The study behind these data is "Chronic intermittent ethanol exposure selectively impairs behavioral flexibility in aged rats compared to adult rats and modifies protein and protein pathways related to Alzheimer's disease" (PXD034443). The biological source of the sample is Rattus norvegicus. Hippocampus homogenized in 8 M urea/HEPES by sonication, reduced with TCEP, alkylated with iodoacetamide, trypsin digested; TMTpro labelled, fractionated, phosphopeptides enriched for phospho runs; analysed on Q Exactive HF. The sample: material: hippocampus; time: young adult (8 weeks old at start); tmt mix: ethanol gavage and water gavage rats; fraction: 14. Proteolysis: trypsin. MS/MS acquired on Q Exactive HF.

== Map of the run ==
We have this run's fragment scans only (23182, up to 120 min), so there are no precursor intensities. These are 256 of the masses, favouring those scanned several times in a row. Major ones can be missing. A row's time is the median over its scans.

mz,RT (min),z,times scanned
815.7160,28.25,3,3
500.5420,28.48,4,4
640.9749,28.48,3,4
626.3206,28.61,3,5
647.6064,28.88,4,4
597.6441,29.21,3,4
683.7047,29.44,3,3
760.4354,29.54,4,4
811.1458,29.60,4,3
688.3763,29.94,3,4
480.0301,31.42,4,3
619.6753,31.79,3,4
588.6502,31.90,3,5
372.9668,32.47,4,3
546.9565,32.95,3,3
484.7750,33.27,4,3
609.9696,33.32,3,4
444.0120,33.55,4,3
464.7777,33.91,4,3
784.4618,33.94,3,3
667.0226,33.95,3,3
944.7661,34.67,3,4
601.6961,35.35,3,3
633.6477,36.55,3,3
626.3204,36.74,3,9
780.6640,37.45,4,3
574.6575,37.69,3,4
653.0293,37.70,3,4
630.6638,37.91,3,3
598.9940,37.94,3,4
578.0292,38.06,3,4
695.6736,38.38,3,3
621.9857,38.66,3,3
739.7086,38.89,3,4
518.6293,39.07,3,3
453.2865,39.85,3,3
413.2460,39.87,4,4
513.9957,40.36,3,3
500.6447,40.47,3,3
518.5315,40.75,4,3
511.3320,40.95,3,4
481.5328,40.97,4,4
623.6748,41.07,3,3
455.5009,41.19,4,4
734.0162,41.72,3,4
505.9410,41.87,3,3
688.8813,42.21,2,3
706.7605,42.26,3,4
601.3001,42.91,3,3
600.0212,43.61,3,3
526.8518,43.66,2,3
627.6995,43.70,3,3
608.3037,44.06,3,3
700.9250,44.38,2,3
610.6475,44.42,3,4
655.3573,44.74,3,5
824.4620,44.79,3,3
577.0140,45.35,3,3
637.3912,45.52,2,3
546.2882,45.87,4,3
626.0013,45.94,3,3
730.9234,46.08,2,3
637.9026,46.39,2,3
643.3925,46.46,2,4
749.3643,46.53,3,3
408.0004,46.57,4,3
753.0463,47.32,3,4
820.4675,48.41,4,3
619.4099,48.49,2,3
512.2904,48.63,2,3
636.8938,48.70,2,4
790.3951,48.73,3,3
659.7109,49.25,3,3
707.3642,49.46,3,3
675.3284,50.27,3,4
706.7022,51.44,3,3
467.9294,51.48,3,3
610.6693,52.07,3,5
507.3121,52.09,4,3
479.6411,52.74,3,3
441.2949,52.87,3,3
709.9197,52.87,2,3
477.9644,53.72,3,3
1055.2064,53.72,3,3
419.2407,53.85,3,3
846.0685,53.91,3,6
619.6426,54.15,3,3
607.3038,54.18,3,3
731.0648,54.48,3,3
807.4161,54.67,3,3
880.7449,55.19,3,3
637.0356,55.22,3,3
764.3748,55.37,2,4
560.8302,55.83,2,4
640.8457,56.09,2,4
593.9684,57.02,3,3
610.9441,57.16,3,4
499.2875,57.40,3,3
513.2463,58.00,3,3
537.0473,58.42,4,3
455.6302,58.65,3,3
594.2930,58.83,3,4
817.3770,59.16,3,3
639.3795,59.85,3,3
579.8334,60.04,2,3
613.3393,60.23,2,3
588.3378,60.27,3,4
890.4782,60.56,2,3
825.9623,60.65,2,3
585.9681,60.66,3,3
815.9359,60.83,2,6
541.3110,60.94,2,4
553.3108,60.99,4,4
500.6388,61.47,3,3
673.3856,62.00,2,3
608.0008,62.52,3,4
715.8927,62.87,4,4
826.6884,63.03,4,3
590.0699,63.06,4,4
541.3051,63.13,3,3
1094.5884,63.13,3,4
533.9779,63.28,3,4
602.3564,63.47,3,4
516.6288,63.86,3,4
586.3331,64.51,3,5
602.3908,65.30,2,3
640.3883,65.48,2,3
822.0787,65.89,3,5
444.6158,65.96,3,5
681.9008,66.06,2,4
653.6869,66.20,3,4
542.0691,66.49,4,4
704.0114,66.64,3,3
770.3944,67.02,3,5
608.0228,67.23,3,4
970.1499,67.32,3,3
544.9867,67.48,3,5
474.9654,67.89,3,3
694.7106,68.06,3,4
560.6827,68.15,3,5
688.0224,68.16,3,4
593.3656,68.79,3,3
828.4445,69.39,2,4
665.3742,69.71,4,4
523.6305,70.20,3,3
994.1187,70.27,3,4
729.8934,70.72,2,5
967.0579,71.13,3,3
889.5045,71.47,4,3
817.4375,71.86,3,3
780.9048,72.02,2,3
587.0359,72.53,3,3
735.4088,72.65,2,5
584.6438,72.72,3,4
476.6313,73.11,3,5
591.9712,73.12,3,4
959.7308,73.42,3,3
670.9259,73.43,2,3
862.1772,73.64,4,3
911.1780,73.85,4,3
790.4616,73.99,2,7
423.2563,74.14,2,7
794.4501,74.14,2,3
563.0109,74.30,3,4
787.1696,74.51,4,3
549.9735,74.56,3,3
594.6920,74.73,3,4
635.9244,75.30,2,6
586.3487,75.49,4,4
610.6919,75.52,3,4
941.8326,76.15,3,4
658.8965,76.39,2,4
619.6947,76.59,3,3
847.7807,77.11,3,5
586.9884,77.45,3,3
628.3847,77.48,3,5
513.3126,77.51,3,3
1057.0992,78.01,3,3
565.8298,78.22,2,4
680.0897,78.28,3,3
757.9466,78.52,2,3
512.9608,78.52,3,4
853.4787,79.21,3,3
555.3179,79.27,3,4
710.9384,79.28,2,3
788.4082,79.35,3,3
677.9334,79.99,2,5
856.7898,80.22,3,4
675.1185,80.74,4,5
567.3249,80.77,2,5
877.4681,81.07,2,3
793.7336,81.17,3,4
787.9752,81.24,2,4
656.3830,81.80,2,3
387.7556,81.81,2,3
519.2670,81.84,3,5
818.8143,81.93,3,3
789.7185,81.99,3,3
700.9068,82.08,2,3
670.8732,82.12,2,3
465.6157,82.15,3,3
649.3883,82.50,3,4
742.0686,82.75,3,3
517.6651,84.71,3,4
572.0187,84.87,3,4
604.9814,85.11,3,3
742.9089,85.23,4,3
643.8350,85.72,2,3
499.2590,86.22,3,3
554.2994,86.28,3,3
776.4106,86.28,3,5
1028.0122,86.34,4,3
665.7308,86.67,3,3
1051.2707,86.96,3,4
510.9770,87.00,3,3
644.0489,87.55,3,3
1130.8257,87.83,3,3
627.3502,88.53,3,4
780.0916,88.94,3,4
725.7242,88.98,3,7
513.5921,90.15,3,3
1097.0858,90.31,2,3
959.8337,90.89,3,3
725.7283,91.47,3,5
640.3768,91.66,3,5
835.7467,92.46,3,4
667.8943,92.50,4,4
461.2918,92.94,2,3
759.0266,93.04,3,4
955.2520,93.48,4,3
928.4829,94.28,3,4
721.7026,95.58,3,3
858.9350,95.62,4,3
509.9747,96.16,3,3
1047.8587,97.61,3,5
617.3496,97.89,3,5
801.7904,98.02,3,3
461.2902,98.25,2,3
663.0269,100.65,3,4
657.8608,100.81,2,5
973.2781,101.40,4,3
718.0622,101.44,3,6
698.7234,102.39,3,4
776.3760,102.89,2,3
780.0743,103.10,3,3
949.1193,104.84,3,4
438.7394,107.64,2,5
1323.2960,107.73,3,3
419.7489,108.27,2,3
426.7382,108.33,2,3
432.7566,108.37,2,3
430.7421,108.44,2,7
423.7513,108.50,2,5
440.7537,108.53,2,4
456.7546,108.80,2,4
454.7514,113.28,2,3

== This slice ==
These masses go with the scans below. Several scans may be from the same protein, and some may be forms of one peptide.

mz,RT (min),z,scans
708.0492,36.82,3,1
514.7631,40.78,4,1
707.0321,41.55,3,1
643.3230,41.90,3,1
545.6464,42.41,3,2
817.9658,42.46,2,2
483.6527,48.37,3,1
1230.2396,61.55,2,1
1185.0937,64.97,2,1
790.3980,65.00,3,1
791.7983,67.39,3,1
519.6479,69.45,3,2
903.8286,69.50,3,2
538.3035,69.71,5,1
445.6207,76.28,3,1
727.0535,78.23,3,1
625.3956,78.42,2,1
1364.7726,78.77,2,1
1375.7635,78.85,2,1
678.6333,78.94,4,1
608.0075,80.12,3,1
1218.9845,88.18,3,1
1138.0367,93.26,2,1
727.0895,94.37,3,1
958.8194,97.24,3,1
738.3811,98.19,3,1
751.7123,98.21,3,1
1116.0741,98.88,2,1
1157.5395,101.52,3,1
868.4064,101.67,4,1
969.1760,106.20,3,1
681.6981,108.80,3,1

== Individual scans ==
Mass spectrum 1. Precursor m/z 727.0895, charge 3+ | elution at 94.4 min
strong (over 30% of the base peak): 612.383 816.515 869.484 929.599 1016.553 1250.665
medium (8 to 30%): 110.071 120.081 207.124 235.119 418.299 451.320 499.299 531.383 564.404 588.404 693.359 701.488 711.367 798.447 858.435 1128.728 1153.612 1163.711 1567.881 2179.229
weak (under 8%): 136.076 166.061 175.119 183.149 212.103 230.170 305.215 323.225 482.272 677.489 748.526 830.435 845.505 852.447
Top candidate: (tmtpro)-LIGLDIPHFAADLPLNR 0.99
Protein: Receptor-type tyrosine-protein phosphatase O (Ptpro, A0A8I6AS38)
Peak identities:
110.071  imm. H
120.081  imm. F
175.119  y1
207.124  internal PH-CO
235.119  internal PH
305.215  tag ion
418.299  b1
482.272  y4-NH3
499.299  y4
531.383  b2
588.404  b3
612.383  y5
701.488  b4
798.447  y7
816.515  b5
869.484  y8
929.599  b6
1016.553  y9
1153.612  y10
1163.711  b8
1250.665  y11
1567.881  b12

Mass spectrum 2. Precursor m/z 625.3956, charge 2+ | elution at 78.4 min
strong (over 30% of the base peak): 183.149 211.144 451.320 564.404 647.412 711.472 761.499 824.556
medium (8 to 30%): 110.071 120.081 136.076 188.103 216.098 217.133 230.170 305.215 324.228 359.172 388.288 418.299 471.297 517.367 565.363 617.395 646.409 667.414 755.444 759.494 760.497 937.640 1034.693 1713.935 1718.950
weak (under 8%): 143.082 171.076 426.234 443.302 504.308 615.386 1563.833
Top candidate: NTPLLFLK(tmtpro) 0.99
Protein: E3 UFM1-protein ligase 1 (Ufl1, B2GV24)
Peak identities:
120.081  imm. F
183.149  internal PL-CO
188.103  a2
211.144  internal PL
216.098  b2
305.215  tag ion
324.228  internal PLL
426.234  b4
451.320  y1
471.297  internal PLLF
564.404  y2
711.472  y3
824.556  y4
937.640  y5
1034.693  y6

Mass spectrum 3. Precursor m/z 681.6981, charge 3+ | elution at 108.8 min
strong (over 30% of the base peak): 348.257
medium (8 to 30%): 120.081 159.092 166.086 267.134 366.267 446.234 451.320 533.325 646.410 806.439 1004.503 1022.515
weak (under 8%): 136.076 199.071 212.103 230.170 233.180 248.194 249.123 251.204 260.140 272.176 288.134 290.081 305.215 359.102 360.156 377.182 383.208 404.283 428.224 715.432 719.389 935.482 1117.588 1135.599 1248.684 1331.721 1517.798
Top candidate: (tmtpro)-VELC(cam)ESLLTWIQTF 0.99
Protein: Protein Hook homolog 3 (Hook3, A0A8I5ZWS4)
Peak identities:
120.081  imm. F
159.092  imm. W
166.086  y1
249.123  y2-H2O
260.140  internal TW-CO
267.134  y2
288.134  internal TW
290.081  internal C(cam)E
305.215  tag ion
377.182  y3-H2O
404.283  b1
533.325  b2
646.410  b3
806.439  b4
935.482  b5
1004.503  b6-H2O
1022.515  b6
1117.588  b7-H2O
1135.599  b7
1248.684  b8
1331.721  b9-H2O
1517.798  b10-H2O

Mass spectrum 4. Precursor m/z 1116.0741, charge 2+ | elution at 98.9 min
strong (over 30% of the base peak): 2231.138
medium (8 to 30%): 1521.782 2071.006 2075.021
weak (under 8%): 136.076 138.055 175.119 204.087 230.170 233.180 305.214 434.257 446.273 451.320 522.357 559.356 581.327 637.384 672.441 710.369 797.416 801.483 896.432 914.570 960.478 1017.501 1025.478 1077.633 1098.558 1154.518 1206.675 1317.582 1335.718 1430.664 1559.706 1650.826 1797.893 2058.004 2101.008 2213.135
Top candidate: (tmtpro)-EFEGEEEYLEILGITR 0.99
Protein: Limbic system-associated membrane protein (Lsamp, Q62813)
Peak identities:
136.076  imm. Y
175.119  y1
305.214  tag ion
434.257  b1
446.273  y4
559.356  y5
581.327  b2
672.441  y6
710.369  b3
801.483  y7
896.432  b5
914.570  y8
1025.478  b6
1077.633  y9
1154.518  b7
1206.675  y10
1317.582  b8
1335.718  y11
1430.664  b9
1521.782  y13
1559.706  b10
1650.826  y14
1797.893  y15
2231.138  precursor

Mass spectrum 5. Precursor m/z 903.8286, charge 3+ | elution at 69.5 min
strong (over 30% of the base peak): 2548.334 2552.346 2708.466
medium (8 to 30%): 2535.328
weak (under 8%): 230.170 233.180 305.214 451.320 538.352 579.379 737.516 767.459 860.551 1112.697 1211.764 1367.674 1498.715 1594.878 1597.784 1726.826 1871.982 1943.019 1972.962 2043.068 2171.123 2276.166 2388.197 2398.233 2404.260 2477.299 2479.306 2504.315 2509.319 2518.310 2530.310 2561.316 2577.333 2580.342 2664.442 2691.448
Top candidate: (tmtpro)-K(tmtpro)FVEVMTEYNATQSK(tmtpro) with a sodium ion in place of a proton (+21.982 Da); the site is not settled 0.40
Protein: Syntaxin-1B (Stx1b, P61265), if the peptide is right
Peak identities:
305.214  tag ion
451.320  y1
538.352  y2
737.516  b1
767.459  y4
1112.697  b4
1211.764  b5
1367.674  y9
1498.715  y10
1594.878  b8
1597.784  y11
1726.826  y12
1871.982  b10
1943.019  b11
1972.962  y14

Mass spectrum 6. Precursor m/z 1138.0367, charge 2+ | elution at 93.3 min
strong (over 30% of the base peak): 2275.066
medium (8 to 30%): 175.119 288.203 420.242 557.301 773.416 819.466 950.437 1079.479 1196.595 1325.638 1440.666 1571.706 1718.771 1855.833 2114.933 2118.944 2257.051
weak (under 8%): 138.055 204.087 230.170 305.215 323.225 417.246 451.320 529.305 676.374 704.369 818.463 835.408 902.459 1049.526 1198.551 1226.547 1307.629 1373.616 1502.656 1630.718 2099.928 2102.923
Top candidate: (tmtpro)-DHFMDEFFEQVEEIR 0.99
Protein: Syntaxin-1B (Stx1b, P61265)
Peak identities:
175.119  y1
288.203  y2
305.215  tag ion
417.246  y3
420.242  b1
529.305  a2
557.301  b2
676.374  a3
704.369  b3
773.416  y6
835.408  b4
902.459  y7
950.437  b5
1049.526  y8
1079.479  b6
1196.595  y9
1198.551  a7
1226.547  b7
1307.629  y10-H2O
1325.638  y10
1373.616  b8
1440.666  y11
1502.656  b9
1571.706  y12
1630.718  b10
1718.771  y13
1855.833  y14
2275.066  precursor

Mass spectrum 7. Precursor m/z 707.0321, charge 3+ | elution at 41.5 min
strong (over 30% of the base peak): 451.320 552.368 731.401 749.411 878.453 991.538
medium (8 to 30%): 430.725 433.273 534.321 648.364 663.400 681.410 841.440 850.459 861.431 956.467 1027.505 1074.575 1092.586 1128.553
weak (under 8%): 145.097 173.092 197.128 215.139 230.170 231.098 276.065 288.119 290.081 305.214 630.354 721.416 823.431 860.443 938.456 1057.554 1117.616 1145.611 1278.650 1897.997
Top candidate: (tmtpro)-QTNTELTADC(cam)ETK(tmtpro) 0.99
Protein: T-kininogen 2 (P08932)
Peak identities:
145.097  internal TA-CO
173.092  internal TA
197.128  internal LT-H2O
215.139  internal LT
231.098  internal TE
276.065  internal DC(cam)
288.119  internal TAD
290.081  internal C(cam)E
305.214  tag ion
433.273  b1
451.320  y1
534.321  b2
552.368  y2
630.354  b3-H2O
648.364  b3
663.400  y3-H2O
681.410  y3
721.416  a4
731.401  b4-H2O
749.411  b4
823.431  y4-H2O
841.440  y4
850.459  a5
860.443  b5-H2O
861.431  b5-NH3
878.453  b5
938.456  y5-H2O
956.467  y5
991.538  b6
1027.505  y6
1074.575  b7-H2O
1092.586  b7
1128.553  y7
1145.611  b8-H2O
1278.650  b9

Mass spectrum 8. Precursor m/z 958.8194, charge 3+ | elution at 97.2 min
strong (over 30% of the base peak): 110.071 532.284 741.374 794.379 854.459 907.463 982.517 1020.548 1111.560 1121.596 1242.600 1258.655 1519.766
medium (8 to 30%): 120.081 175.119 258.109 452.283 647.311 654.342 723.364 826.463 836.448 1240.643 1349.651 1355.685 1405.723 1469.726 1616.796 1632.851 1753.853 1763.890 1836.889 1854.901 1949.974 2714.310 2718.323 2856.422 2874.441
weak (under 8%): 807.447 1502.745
Top candidate: (tmtpro)-FSDSLQEMINFHTILFDQTQR 0.99
Protein: Arf-GAP with coiled-coil, ANK repeat and PH domain-containing protein 2 (Acap2, Q5FVC7)
Peak identities:
110.071  imm. H
120.081  imm. F
175.119  y1
258.109  internal QE
452.283  b1
532.284  y4
647.311  y5
654.342  b3
723.364  b4-H2O
741.374  b4
794.379  y6
826.463  a5
836.448  b5-H2O
854.459  b5
907.463  y7
982.517  b6
1020.548  y8
1111.560  b7
1121.596  y9
1240.643  y10-H2O
1242.600  b8
1258.655  y10
1355.685  b9
1405.723  y11
1469.726  b10
1502.745  y12-NH3
1519.766  y12
1616.796  b11
1632.851  y13
1753.853  b12
1763.890  y14
1836.889  b13-H2O
1854.901  b13
1949.974  b14-H2O
2874.441  precursor

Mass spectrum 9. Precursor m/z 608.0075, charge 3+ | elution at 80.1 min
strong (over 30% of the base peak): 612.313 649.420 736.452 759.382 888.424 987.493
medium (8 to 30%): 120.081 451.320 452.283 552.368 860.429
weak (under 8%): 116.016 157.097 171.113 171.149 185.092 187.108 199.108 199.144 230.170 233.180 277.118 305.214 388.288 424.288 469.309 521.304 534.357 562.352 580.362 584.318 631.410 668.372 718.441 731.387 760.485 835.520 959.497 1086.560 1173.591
Top candidate: (tmtpro)-FC(cam)FEVVSPTK(tmtpro) 0.99
Protein: Arf-GAP with coiled-coil, ANK repeat and PH domain-containing protein 2 (Acap2, Q5FVC7)
Peak identities:
120.081  imm. F
157.097  internal SP-CO
171.113  internal PT-CO
171.149  internal VV-CO
185.092  internal SP
187.108  internal VS
199.108  internal PT
199.144  internal VV
277.118  internal FE
305.214  tag ion
424.288  a1
451.320  y1
452.283  b1
534.357  y2-H2O
552.368  y2
584.318  a2
612.313  b2
631.410  y3-H2O
649.420  y3
718.441  y4-H2O
731.387  a3
736.452  y4
759.382  b3
835.520  y5
860.429  a4
888.424  b4
959.497  a5
987.493  b5
1086.560  b6
1173.591  b7

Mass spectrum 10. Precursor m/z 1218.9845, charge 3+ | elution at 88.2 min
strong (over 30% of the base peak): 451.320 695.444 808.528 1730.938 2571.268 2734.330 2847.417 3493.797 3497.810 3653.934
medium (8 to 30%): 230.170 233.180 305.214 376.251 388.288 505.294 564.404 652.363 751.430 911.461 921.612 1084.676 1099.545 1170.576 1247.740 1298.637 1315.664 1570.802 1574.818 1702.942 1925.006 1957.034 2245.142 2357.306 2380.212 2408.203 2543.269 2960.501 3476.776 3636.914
Top candidate: (tmtpro)-AEFVC(cam)STAQK(tmtpro)PESSNYYYLIMLK(tmtpro) 0.99
Protein: Anillin, actin binding protein (Anln, A0A8I6AE50)
Peak identities:
305.214  tag ion
376.251  b1
451.320  y1
505.294  b2
564.404  y2
652.363  b3
695.444  y3
751.430  b4
808.528  y4
911.461  b5
921.612  y5
1084.676  y6
1099.545  b7
1170.576  b8
1247.740  y7
1298.637  b9
1702.942  a10
1730.938  b10
1925.006  y13
1957.034  b12
2245.142  b15
2357.306  y14
2380.212  a16
2408.203  b16
2543.269  a17
2571.268  b17
2734.330  b18
2847.417  b19
2960.501  b20

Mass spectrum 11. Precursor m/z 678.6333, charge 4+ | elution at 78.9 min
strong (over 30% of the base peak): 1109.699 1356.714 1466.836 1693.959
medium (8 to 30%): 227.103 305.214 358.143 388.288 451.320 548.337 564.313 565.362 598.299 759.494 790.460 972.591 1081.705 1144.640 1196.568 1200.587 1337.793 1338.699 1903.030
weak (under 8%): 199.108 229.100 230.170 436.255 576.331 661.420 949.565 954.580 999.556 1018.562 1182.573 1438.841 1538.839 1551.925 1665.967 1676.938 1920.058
Top candidate: (tmtpro)-MQLK(tmtpro)PMEINPEMLN(-nh3)K(tmtpro) 0.35; or (tmtpro)-MQLK(tmtpro)PMEIN(-nh3)PEMLNK(tmtpro) 0.15
Too few site-determining ions to place the modification firmly.
Protein: Ubiquitin carboxyl-terminal hydrolase isozyme L1 (Uchl1, Q00981), if the peptide is right
Peak identities, assuming the first:
199.108  internal PE-CO
227.103  internal PE
229.100  internal PM
305.214  tag ion
358.143  internal PME
436.255  b1
451.320  y1
548.337  y2
564.313  b2
661.420  y3
790.460  b8++
1018.562  y6
1081.705  a4
1109.699  b4
1337.793  b6
1356.714  y9-H2O
1438.841  a7
1466.836  b7
1665.967  a9
1676.938  b9-NH3
1693.959  b9
1903.030  b11-NH3
1920.058  b11

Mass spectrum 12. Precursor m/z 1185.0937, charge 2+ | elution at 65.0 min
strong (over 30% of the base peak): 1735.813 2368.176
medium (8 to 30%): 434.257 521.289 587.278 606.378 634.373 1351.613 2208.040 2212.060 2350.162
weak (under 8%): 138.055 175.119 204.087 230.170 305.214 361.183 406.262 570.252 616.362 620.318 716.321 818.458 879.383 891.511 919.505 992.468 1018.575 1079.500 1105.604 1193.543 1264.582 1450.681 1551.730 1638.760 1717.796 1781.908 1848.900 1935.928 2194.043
Top candidate: (tmtpro)-ESLPSTVSANSLYEPEGER 0.99
Protein: Arf-GAP with coiled-coil, ANK repeat and PH domain-containing protein 2 (Acap2, Q5FVC7)
Peak identities:
175.119  y1
305.214  tag ion
361.183  y3
406.262  a1
434.257  b1
521.289  b2
570.252  y5-NH3
587.278  y5
606.378  a3
616.362  b3-H2O
634.373  b3
716.321  y6
818.458  b5
879.383  y7
891.511  a6
919.505  b6
992.468  y8
1018.575  b7
1079.500  y9
1105.604  b8
1193.543  y10
1264.582  y11
1351.613  y12
1450.681  y13
1551.730  y14
1638.760  y15
1717.796  y16-H2O
1735.813  y16
1848.900  y17
1935.928  y18

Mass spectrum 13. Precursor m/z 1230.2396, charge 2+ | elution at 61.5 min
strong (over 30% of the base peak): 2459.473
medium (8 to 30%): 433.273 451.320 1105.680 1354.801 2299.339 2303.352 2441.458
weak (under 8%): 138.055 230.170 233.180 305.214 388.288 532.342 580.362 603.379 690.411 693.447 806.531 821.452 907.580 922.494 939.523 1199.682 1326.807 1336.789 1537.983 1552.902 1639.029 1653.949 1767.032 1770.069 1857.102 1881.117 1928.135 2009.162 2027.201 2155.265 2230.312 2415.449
Top candidate: (tmtpro)-QVASMTK(tmtpro)PTTIIEK(tmtpro) 0.99
Protein: Fatty acid-binding protein, heart (Fabp3, P07483)
Peak identities:
305.214  tag ion
433.273  b1
451.320  y1
532.342  b2
580.362  y2
603.379  b3
690.411  b4
693.447  y3
806.531  y4
821.452  b5
907.580  y5
922.494  b6
1105.680  y7
1326.807  a7
1336.789  b7-H2O
1354.801  b7
1537.983  y8
1552.902  b9
1639.029  y9
1653.949  b10
1767.032  b11
1770.069  y10
1857.102  y11
1928.135  y12
2009.162  b13
2027.201  y13
2459.473  precursor

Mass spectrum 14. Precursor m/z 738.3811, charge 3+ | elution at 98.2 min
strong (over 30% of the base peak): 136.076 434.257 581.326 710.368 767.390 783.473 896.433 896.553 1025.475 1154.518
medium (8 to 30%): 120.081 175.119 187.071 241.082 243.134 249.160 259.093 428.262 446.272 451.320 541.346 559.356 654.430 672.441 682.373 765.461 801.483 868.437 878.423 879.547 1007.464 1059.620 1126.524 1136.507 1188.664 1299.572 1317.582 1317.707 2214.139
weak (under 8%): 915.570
Relative to scan 4, this peptide measures about 18.01 Da lighter. Recurring here: scan 4's b5, b6, b7, b8, y1, y4, y5 and y6. Shifted by that mass: scan 4's y7 to 783.473, y8 to 896.553, y9 to 1059.620, y10 to 1188.664, y11 to 1317.707.
Top candidate: (tmtpro)-EFEGEEEYLE(-h2o)ILGITR 0.50; or (tmtpro)-EFEGEEEYLEILGIT(-h2o)R 0.35
Too few site-determining ions to place the modification firmly.
Protein: Limbic system-associated membrane protein (Lsamp, Q62813)
Peak identities, assuming the first:
120.081  imm. F
136.076  imm. Y
175.119  y1
187.071  internal EG
241.082  internal EE-H2O
259.093  internal EE
428.262  y4-H2O
434.257  b1
446.272  y4
541.346  y5-H2O
559.356  y5
581.326  b2
654.430  y6-H2O
672.441  y6
682.373  a3
710.368  b3
765.461  y7-H2O
767.390  b4
783.473  y7
868.437  a5
878.423  b5-H2O
896.433  b5
896.553  y8
1007.464  b6-H2O
1025.475  b6
1059.620  y9
1126.524  a7
1136.507  b7-H2O
1154.518  b7
1188.664  y10
1299.572  b8-H2O
1317.582  b8
1317.707  y11

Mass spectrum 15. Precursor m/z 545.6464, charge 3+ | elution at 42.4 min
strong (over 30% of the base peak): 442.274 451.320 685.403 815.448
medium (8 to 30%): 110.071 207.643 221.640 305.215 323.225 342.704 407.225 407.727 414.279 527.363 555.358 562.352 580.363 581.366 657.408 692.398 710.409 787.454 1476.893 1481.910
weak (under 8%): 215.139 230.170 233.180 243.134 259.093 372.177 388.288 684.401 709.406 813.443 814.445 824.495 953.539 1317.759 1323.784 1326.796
Top candidate: (tmtpro)-HLEELEEK(tmtpro) 0.99
Protein: G3BP stress granule assembly factor 2 (G3bp2, A0ABK0L449)
Peak identities:
110.071  imm. H
215.139  internal LE-CO
221.640  b1++
243.134  internal LE
259.093  internal EE
305.215  tag ion
342.704  b3++
372.177  internal LEE
407.225  b4++
414.279  a1
442.274  b1
451.320  y1
527.363  a2
555.358  b2
562.352  y2-H2O
580.363  y2
684.401  b3
709.406  y3
813.443  b4

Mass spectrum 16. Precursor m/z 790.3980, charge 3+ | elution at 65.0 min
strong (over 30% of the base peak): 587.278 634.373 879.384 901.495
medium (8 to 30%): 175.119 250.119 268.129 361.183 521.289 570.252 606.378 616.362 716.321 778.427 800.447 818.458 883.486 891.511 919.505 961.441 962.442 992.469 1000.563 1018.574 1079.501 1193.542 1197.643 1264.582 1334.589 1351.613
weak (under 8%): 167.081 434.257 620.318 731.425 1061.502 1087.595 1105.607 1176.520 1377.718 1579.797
Same neutral mass as scan 12, in a different charge state and at about the same time. The peaks in common include scan 12's y5, y6, y7, y8, y9, y10, y11 and y12.
Top candidate: (tmtpro)-ESLPSTVSANSLYEPEGER 0.99
Protein: Arf-GAP with coiled-coil, ANK repeat and PH domain-containing protein 2 (Acap2, Q5FVC7)
Peak identities:
175.119  y1
361.183  y3
434.257  b1
521.289  b2
570.252  y5-NH3
587.278  y5
606.378  a3
616.362  b3-H2O
634.373  b3
716.321  y6
731.425  b4
800.447  b5-H2O
818.458  b5
879.384  y7
891.511  a6
901.495  b6-H2O
919.505  b6
992.469  y8
1000.563  b7-H2O
1018.574  b7
1079.501  y9
1087.595  b8-H2O
1105.607  b8
1176.520  y10-NH3
1193.542  y10
1264.582  y11
1334.589  y12-NH3
1351.613  y12
1377.718  b11

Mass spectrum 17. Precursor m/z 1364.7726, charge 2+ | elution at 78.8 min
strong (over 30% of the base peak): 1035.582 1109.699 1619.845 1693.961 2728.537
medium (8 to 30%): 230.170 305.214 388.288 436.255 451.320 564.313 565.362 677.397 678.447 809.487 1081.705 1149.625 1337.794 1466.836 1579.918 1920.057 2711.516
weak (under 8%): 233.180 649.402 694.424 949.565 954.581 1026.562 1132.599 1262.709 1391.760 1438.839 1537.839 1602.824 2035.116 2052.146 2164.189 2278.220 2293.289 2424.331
Top candidate: (tmtpro)-MQLK(tmtpro)PMEINPEMLNK(tmtpro) 0.99
Protein: Ubiquitin carboxyl-terminal hydrolase isozyme L1 (Uchl1, Q00981)
Peak identities:
305.214  tag ion
436.255  b1
451.320  y1
564.313  b2
565.362  y2
649.402  a3
677.397  b3
678.447  y3
809.487  y4
1035.582  y6
1081.705  a4
1109.699  b4
1132.599  y7-NH3
1149.625  y7
1262.709  y8
1337.794  b6
1391.760  y9
1438.839  a7
1466.836  b7
1579.918  b8
1602.824  y11-NH3
1619.845  y11
1693.961  b9
1920.057  b11
2035.116  y12-NH3
2052.146  y12
2164.189  b13
2278.220  b14
2293.289  y14
2728.537  precursor

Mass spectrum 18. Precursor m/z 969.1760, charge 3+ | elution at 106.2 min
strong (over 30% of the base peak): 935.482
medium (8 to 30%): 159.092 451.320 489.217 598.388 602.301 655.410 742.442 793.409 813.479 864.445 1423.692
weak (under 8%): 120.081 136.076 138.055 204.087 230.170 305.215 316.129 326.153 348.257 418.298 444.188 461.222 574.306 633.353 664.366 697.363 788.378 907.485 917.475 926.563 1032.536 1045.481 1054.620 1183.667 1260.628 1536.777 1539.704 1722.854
Top candidate: (tmtpro)-LMDEAAPPMYIWEQLASGFK(tmtpro) 0.99
Protein: Cytoplasmic linker associated protein 2 (Clasp2, A0A8I5ZKF9)
Peak identities:
120.081  imm. F
136.076  imm. Y
159.092  imm. W
305.215  tag ion
316.129  internal WE
326.153  internal PPM
418.298  b1
444.188  internal WEQ
451.320  y1
489.217  internal PPMY
598.388  y2
602.301  internal PPMYI
655.410  y3
664.366  b3
742.442  y4
788.378  internal PPMYIW
793.409  b4
813.479  y5
864.445  b5
907.485  a6
917.475  b6-H2O
926.563  y6
935.482  b6
1032.536  b7
1054.620  y7
1183.667  y8
1260.628  b9
1423.692  b10
1536.777  b11
1722.854  b12

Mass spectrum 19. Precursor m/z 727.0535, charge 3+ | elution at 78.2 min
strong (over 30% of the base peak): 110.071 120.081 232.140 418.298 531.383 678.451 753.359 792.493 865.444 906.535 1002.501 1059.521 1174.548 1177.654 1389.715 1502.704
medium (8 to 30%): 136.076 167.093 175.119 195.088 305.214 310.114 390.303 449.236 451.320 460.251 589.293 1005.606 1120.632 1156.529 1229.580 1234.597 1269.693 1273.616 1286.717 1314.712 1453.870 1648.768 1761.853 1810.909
Top candidate: (tmtpro)-ILFNNVDGHLYELDGR 0.99
Protein: Ubiquitin carboxyl-terminal hydrolase isozyme L1 (Uchl1, Q00981)
Peak identities:
110.071  imm. H
120.081  imm. F
136.076  imm. Y
167.093  internal GH-CO
175.119  y1
195.088  internal GH
232.140  y2
305.214  tag ion
310.114  internal DGH
390.303  a1
418.298  b1
460.251  y4
531.383  b2
589.293  y5
678.451  b3
792.493  b4
865.444  y7
906.535  b5
1002.501  y8
1005.606  b6
1059.521  y9
1120.632  b7
1156.529  y10-H2O
1174.548  y10
1177.654  b8
1273.616  y11
1286.717  a9
1314.712  b9
1648.768  y14
1761.853  y15

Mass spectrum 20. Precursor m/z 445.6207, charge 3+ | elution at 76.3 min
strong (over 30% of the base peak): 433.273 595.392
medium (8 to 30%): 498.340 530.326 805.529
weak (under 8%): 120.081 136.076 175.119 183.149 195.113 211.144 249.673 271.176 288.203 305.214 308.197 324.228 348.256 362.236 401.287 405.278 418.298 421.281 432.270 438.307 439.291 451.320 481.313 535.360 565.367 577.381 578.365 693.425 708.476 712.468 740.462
Top candidate: (tmtpro)-GAPPLPPILR 0.99
Protein: WAS/WASL interacting protein family, member 2 (Wipf2, D3ZUD3)
Peak identities:
175.119  y1
183.149  internal PL-CO
195.113  internal PP
211.144  internal PL
249.673  y4++
271.176  y2-NH3
288.203  y2
305.214  tag ion
308.197  internal PPL
324.228  internal PIL
362.236  b1
401.287  y3
405.278  a2
421.281  internal LPPI
433.273  b2
481.313  y4-NH3
498.340  y4
530.326  b3
578.365  y5-NH3
595.392  y5
708.476  y6
712.468  a5
740.462  b5
805.529  y7

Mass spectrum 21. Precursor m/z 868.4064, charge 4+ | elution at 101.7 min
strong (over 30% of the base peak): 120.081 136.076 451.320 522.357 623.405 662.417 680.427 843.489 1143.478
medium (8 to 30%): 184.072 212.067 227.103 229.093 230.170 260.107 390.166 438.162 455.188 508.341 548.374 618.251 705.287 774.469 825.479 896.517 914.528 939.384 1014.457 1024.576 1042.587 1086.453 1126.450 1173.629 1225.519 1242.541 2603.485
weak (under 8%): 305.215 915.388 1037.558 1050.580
Top candidate: NNPEYSSFFGVMGASSAM(ox)VFSAMGAAYGTAK(tmtpro) 0.55; or NNPEYSSFFGVM(ox)GASSAMVFSAMGAAYGTAK(tmtpro) 0.35; or NNPEYSSFFGVMGASSAMVFSAM(ox)GAAYGTAK(tmtpro) 0.10
Too few site-determining ions to place the modification firmly.
Protein: V-type proton ATPase 16 kDa proteolipid subunit c (Atp6v0c, P63081)
Peak identities, assuming the first:
120.081  imm. F
136.076  imm. Y
212.067  b2-NH3
227.103  internal PE
229.093  b2
260.107  internal MGA
305.215  tag ion
390.166  internal PEY
438.162  b4-NH3
451.320  y1
455.188  b4
522.357  y2
618.251  b5
623.405  y3
662.417  y4-H2O
680.427  y4
705.287  b6
825.479  y5-H2O
843.489  y5
896.517  y6-H2O
914.528  y6
939.384  b8
1024.576  y8-H2O
1042.587  y8
1086.453  b9
1126.450  b10-NH3
1143.478  b10
1173.629  y9
1225.519  b11-NH3
1242.541  b11

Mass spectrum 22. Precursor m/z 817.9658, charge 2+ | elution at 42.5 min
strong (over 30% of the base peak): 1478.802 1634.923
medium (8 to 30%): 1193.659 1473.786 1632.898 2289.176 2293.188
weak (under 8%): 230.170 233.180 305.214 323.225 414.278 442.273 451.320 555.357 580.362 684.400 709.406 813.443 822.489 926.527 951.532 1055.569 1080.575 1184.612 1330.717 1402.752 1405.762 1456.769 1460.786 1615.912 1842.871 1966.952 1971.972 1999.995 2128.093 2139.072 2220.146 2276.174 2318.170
The same neutral mass as scan 15, at another charge and at about the same time. Shared peaks include that scan's b1, b2, b3, b4, y1, y2 and y3.
Top candidate: (tmtpro)-HLEELEEK(tmtpro) 0.99
Protein: G3BP stress granule assembly factor 2 (G3bp2, A0ABK0L449)
Peak identities:
305.214  tag ion
414.278  a1
442.273  b1
451.320  y1
555.357  b2
580.362  y2
684.400  b3
709.406  y3
813.443  b4
822.489  y4
926.527  b5
951.532  y5
1055.569  b6
1080.575  y6
1184.612  b7
1193.659  y7
1634.923  precursor

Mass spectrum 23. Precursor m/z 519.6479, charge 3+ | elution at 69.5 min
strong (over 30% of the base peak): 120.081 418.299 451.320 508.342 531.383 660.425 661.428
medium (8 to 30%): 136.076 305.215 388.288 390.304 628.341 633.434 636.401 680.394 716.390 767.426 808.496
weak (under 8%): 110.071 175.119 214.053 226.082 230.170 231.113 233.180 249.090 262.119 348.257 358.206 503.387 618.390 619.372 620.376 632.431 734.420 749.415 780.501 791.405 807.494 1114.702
Top candidate: (tmtpro)-LLEFNQGK(tmtpro) 0.99
Protein: Glycine--tRNA ligase (Gars1, Q5I0G4)
Peak identities:
120.081  imm. F
262.119  internal FN
305.215  tag ion
390.304  a1
418.299  b1
451.320  y1
503.387  a2
508.342  y2
531.383  b2
618.390  y3-H2O
619.372  y3-NH3
632.431  a3
636.401  y3
660.425  b3
807.494  b4

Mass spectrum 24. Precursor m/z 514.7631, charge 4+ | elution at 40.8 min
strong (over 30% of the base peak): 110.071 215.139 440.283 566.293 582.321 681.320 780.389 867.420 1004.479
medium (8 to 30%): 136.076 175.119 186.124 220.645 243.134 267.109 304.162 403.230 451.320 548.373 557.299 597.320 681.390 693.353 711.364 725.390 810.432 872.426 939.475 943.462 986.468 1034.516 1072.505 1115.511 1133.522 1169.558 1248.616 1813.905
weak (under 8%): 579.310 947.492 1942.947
Top candidate: (tmtpro)-IEYNVEHSVDYVER 0.99
Protein: Syntaxin-1B (Stx1b, P61265)
Peak identities:
110.071  imm. H
136.076  imm. Y
175.119  y1
267.109  internal EH
304.162  y2
403.230  y3
566.293  y4
681.320  y5
780.389  y6
867.420  y7
986.468  y8-H2O
1004.479  y8
1115.511  y9-H2O
1133.522  y9

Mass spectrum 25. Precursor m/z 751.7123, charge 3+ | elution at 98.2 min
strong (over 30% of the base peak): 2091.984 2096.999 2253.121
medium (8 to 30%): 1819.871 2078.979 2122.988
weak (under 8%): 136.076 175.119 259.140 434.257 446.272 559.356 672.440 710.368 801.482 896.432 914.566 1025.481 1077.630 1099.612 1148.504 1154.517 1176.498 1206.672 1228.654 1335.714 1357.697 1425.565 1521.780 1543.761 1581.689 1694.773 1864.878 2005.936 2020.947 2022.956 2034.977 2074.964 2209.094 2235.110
Against scan 4, this peptide measures about 21.98 Da heavier. Shared peaks include that scan's b6, y1, y4, y5, y6, y7, y8 and y9. Shifted by that mass: scan 4's b7 to 1176.498, b10 to 1581.689, y10 to 1228.654, y11 to 1357.697, y13 to 1543.761.
Top candidate: (tmtpro)-EFEGEEEYLEILGITR, carrying a sodium ion in place of a proton (+21.982 Da) at an undetermined site 0.90
Protein: Limbic system-associated membrane protein (Lsamp, Q62813)
Peak identities:
136.076  imm. Y
175.119  y1
259.140  y2-NH3
434.257  b1
446.272  y4
559.356  y5
672.440  y6
710.368  b3
801.482  y7
896.432  b5
914.566  y8
1025.481  b6
1077.630  y9
1148.504  a7
1176.498  b7
1228.654  y10
1357.697  y11
1543.761  y13
1581.689  b10
1694.773  b11
1819.871  y15
1864.878  b13
2253.121  precursor

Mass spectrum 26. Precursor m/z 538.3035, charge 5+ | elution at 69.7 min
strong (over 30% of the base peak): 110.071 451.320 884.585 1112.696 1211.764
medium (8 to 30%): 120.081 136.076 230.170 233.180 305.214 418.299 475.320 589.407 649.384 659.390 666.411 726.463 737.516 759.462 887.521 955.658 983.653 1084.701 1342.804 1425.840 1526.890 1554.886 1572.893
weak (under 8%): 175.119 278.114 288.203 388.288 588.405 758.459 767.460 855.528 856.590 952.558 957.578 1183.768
Top candidate: (tmtpro)-K(tmtpro)FVEVMTEYNATQSK(tmtpro) 0.99
Protein: Syntaxin-1B (Stx1b, P61265)
Peak identities:
120.081  imm. F
136.076  imm. Y
278.114  internal YN
305.214  tag ion
451.320  y1
649.384  y3-NH3
666.411  y3
737.516  b1
767.460  y4
856.590  a2
884.585  b2
955.658  a3
983.653  b3
1084.701  a4
1112.696  b4
1183.768  a5
1211.764  b5
1342.804  b6
1425.840  b7-H2O
1554.886  b8-H2O
1572.893  b8

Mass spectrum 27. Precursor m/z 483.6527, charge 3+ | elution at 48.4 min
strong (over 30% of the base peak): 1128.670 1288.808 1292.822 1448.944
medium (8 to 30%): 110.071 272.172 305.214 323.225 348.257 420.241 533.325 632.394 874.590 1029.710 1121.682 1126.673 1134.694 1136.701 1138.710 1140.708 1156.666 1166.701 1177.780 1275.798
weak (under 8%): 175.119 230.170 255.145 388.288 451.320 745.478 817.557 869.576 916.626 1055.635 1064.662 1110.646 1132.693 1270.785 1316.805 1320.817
Top candidate: (tmtpro)-DLVLK(tmtpro)PR 0.99
Protein: E3 UFM1-protein ligase 1 (Ufl1, B2GV24)
Peak identities:
175.119  y1
255.145  y2-NH3
272.172  y2
305.214  tag ion
420.241  b1
533.325  b2
632.394  b3
745.478  b4
817.557  y4
916.626  y5
1029.710  y6
1177.780  b5
1448.944  precursor

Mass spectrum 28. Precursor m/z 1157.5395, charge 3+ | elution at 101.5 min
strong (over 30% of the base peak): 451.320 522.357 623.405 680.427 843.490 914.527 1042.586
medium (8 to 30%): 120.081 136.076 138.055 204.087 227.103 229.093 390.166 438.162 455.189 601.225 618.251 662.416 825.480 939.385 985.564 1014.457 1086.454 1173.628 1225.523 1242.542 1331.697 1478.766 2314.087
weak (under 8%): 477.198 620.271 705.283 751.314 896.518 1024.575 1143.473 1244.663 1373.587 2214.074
Top candidate: NNPEYSSFFGVMGASSAM(ox)VFSAMGAAYGTAK(tmtpro) 0.95; or NNPEYSSFFGVM(ox)GASSAMVFSAMGAAYGTAK(tmtpro) 0.05
Too few site-determining ions to place the modification firmly.
Protein: V-type proton ATPase 16 kDa proteolipid subunit c (Atp6v0c, P63081)
Peak identities, assuming the first:
120.081  imm. F
136.076  imm. Y
227.103  internal PE
229.093  b2
390.166  internal PEY
438.162  b4-NH3
451.320  y1
455.189  b4
477.198  internal PEYS
522.357  y2
601.225  b5-NH3
618.251  b5
623.405  y3
662.416  y4-H2O
680.427  y4
705.283  b6
825.480  y5-H2O
843.490  y5
896.518  y6-H2O
914.527  y6
939.385  b8
985.564  y7
1024.575  y8-H2O
1042.586  y8
1086.454  b9
1143.473  b10
1173.628  y9
1225.523  b11-NH3
1242.542  b11
1244.663  y10
1331.697  y11
1373.587  b12
1478.766  y12

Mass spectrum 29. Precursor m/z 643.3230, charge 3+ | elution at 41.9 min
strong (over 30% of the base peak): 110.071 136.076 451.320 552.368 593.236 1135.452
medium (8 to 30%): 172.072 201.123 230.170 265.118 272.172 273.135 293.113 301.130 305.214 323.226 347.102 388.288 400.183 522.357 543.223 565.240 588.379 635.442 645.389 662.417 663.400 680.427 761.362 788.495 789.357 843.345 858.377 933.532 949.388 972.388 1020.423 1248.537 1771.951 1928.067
Top candidate: YEYHPVC(cam)ADLQTK(tmtpro) 0.99
Protein: Coiled-coil-helix-coiled-coil-helix domain containing 3 (Chchd3, A0A8I6AD55)
Peak identities:
110.071  imm. H
136.076  imm. Y
265.118  a2
273.135  internal YH-CO
293.113  b2
301.130  internal YH
305.214  tag ion
347.102  internal C(cam)AD
451.320  y1
543.223  internal PVC(cam)AD
552.368  y2
565.240  a4
593.236  b4
662.417  y3-H2O
663.400  y3-NH3
680.427  y3
761.362  a6
789.357  b6
949.388  b7
1020.423  b8
1135.452  b9
1248.537  b10

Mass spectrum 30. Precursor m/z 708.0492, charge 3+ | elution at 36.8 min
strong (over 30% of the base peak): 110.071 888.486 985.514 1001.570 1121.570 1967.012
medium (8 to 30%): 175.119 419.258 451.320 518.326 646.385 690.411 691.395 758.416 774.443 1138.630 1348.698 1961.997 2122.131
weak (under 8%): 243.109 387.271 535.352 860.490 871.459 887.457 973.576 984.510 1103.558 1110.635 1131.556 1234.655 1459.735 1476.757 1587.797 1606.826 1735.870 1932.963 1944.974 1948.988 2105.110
Top candidate: (tmtpro)-NVQQNIHPENQELVR 0.99
Protein: E3 ubiquitin-protein ligase RNF170 (Rnf170, A6IVZ0)
Peak identities:
110.071  imm. H
175.119  y1
243.109  internal QN
387.271  y3
419.258  b1
518.326  b2
646.385  b3
758.416  y6
774.443  b4
860.490  a5
871.459  b5-NH3
887.457  y7
888.486  b5
973.576  a6
984.510  y8
1001.570  b6
1103.558  y9-H2O
1110.635  a7
1121.570  y9
1138.630  b7
1234.655  y10
1348.698  y11
1459.735  y12-NH3
1476.757  y12
1587.797  y13-NH3
1606.826  b11
1735.870  b12
2122.131  precursor

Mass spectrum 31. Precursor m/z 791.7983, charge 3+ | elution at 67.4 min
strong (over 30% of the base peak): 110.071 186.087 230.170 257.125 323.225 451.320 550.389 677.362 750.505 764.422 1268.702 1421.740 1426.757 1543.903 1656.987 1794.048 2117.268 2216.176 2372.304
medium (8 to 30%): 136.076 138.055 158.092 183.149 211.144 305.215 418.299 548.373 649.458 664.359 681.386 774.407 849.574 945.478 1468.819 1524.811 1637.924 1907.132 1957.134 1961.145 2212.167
Top candidate: (tmtpro)-NAAPILHLSGMDVTVVK(tmtpro) 0.90
Protein: Acylglycerol kinase, mitochondrial (Agk, D3Z9L0)
Peak identities:
110.071  imm. H
305.215  tag ion
451.320  y1
550.389  y2
649.458  y3
750.505  y4
849.574  y5
1524.811  b12

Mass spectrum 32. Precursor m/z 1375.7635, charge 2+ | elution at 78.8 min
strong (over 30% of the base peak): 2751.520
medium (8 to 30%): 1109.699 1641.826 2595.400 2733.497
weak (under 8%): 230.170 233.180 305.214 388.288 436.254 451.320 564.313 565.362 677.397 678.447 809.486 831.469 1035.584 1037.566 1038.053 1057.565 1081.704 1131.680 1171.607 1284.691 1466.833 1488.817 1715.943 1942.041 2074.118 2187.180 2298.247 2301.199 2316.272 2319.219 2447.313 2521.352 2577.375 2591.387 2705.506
Against scan 17, the neutral mass is about 21.98 Da heavier. Shared peaks include scan 17's b2, b3, b4, b7, y1, y2, y3 and y4. Moved by the same mass: scan 17's b11 to 1942.041, y6 to 1057.565, y7 to 1171.607, y8 to 1284.691, y11 to 1641.826.
Top candidate: (tmtpro)-MQLK(tmtpro)PMEINPEMLNK(tmtpro) and a sodium ion in place of a proton (+21.982 Da), position not fixed by the fragments 0.90
Protein: Ubiquitin carboxyl-terminal hydrolase isozyme L1 (Uchl1, Q00981)
Peak identities:
305.214  tag ion
436.254  b1
451.320  y1
564.313  b2
565.362  y2
677.397  b3
678.447  y3
809.486  y4
1037.566  y12++
1057.565  y6
1081.704  a4
1109.699  b4
1171.607  y7
1284.691  y8
1466.833  b7
1641.826  y11
1942.041  b11
2074.118  y12
2298.247  y14-NH3

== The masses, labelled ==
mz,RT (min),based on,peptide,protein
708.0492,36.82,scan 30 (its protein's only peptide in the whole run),(tmtpro)-NVQQNIHPENQELVR,Rnf170 (rests on one peptide)
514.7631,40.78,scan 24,(tmtpro)-IEYNVEHSVDYVER,Stx1b
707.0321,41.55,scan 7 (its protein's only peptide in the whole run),(tmtpro)-QTNTELTADC(cam)ETK(tmtpro),T-kininogen 2 (P08932) (rests on one peptide)
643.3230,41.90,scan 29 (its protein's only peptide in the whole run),YEYHPVC(cam)ADLQTK(tmtpro),Chchd3 (rests on one peptide)
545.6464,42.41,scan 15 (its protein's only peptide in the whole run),(tmtpro)-HLEELEEK(tmtpro),G3bp2 (rests on one peptide)
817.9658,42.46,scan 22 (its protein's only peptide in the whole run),(tmtpro)-HLEELEEK(tmtpro),G3bp2 (rests on one peptide)
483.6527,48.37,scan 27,(tmtpro)-DLVLK(tmtpro)PR,Ufl1
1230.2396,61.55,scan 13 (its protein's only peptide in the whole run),(tmtpro)-QVASMTK(tmtpro)PTTIIEK(tmtpro),Fabp3 (rests on one peptide)
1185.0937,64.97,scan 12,(tmtpro)-ESLPSTVSANSLYEPEGER,Acap2
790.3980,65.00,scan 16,(tmtpro)-ESLPSTVSANSLYEPEGER,Acap2
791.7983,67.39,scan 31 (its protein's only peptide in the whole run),(tmtpro)-NAAPILHLSGMDVTVVK(tmtpro),Agk (rests on one peptide)
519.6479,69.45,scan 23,(tmtpro)-LLEFNQGK(tmtpro),Gars1
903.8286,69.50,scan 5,(tmtpro)-K(tmtpro)FVEVMTEYNATQSK(tmtpro) with a sodium ion in place of a proton (+21.982 Da) (unlocalised) (only a guess),"Stx1b, if the peptide is right"
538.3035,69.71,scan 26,(tmtpro)-K(tmtpro)FVEVMTEYNATQSK(tmtpro),Stx1b
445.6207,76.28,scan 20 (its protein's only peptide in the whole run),(tmtpro)-GAPPLPPILR,Wipf2 (rests on one peptide)
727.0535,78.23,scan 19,(tmtpro)-ILFNNVDGHLYELDGR,Uchl1
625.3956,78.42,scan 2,NTPLLFLK(tmtpro),Ufl1
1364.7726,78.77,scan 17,(tmtpro)-MQLK(tmtpro)PMEINPEMLNK(tmtpro),Uchl1
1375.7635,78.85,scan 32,"(tmtpro)-MQLK(tmtpro)PMEINPEMLNK(tmtpro) plus a sodium ion in place of a proton (+21.982 Da), site not determined",Uchl1
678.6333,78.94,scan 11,(tmtpro)-MQLK(tmtpro)PMEINPEMLN(-nh3)K(tmtpro) (only a guess),"Uchl1, if the peptide is right"
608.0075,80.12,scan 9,(tmtpro)-FC(cam)FEVVSPTK(tmtpro),Acap2
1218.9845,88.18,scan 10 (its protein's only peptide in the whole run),(tmtpro)-AEFVC(cam)STAQK(tmtpro)PESSNYYYLIMLK(tmtpro),Anln (rests on one peptide)
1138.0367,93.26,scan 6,(tmtpro)-DHFMDEFFEQVEEIR,Stx1b
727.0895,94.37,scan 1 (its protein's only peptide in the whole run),(tmtpro)-LIGLDIPHFAADLPLNR,Ptpro (rests on one peptide)
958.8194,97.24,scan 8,(tmtpro)-FSDSLQEMINFHTILFDQTQR,Acap2
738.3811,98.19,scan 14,(tmtpro)-EFEGEEEYLE(-h2o)ILGITR (site uncertain),Lsamp
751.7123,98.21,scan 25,(tmtpro)-EFEGEEEYLEILGITR with a sodium ion in place of a proton (+21.982 Da); the site is not settled,Lsamp
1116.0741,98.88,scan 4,(tmtpro)-EFEGEEEYLEILGITR,Lsamp
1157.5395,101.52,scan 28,NNPEYSSFFGVMGASSAM(ox)VFSAMGAAYGTAK(tmtpro) (site uncertain),Atp6v0c
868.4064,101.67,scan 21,NNPEYSSFFGVMGASSAM(ox)VFSAMGAAYGTAK(tmtpro) (site uncertain),Atp6v0c
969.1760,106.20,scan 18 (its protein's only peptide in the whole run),(tmtpro)-LMDEAAPPMYIWEQLASGFK(tmtpro),Clasp2 (rests on one peptide)
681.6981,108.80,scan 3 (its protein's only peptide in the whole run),(tmtpro)-VELC(cam)ESLLTWIQTF,Hook3 (rests on one peptide)

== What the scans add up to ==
- Scans 2 and 27: 2 peptides of E3 UFM1-protein ligase 1 (Ufl1, B2GV24). These scans cover residues 290-297 and 780-786 of its 793 residues.
- Scans 6, 24 and 26: 3 peptides of Syntaxin-1B (Stx1b, P61265). These scans cover residues 26-40, 125-139 and 232-245 of its 288 residues. Scan 5 may belong here too.
- Scans 8, 9, 12 and 16: 3 peptides of Arf-GAP with coiled-coil, ANK repeat and PH domain-containing protein 2 (Acap2, Q5FVC7). These scans cover residues 83-103, 328-337 and 566-584 of its 770 residues.
- Scans 17, 19 and 32: 2 peptides of Ubiquitin carboxyl-terminal hydrolase isozyme L1 (Uchl1, Q00981). These scans cover residues 1-15 and 163-178 of its 223 residues. Scan 11 may belong here too.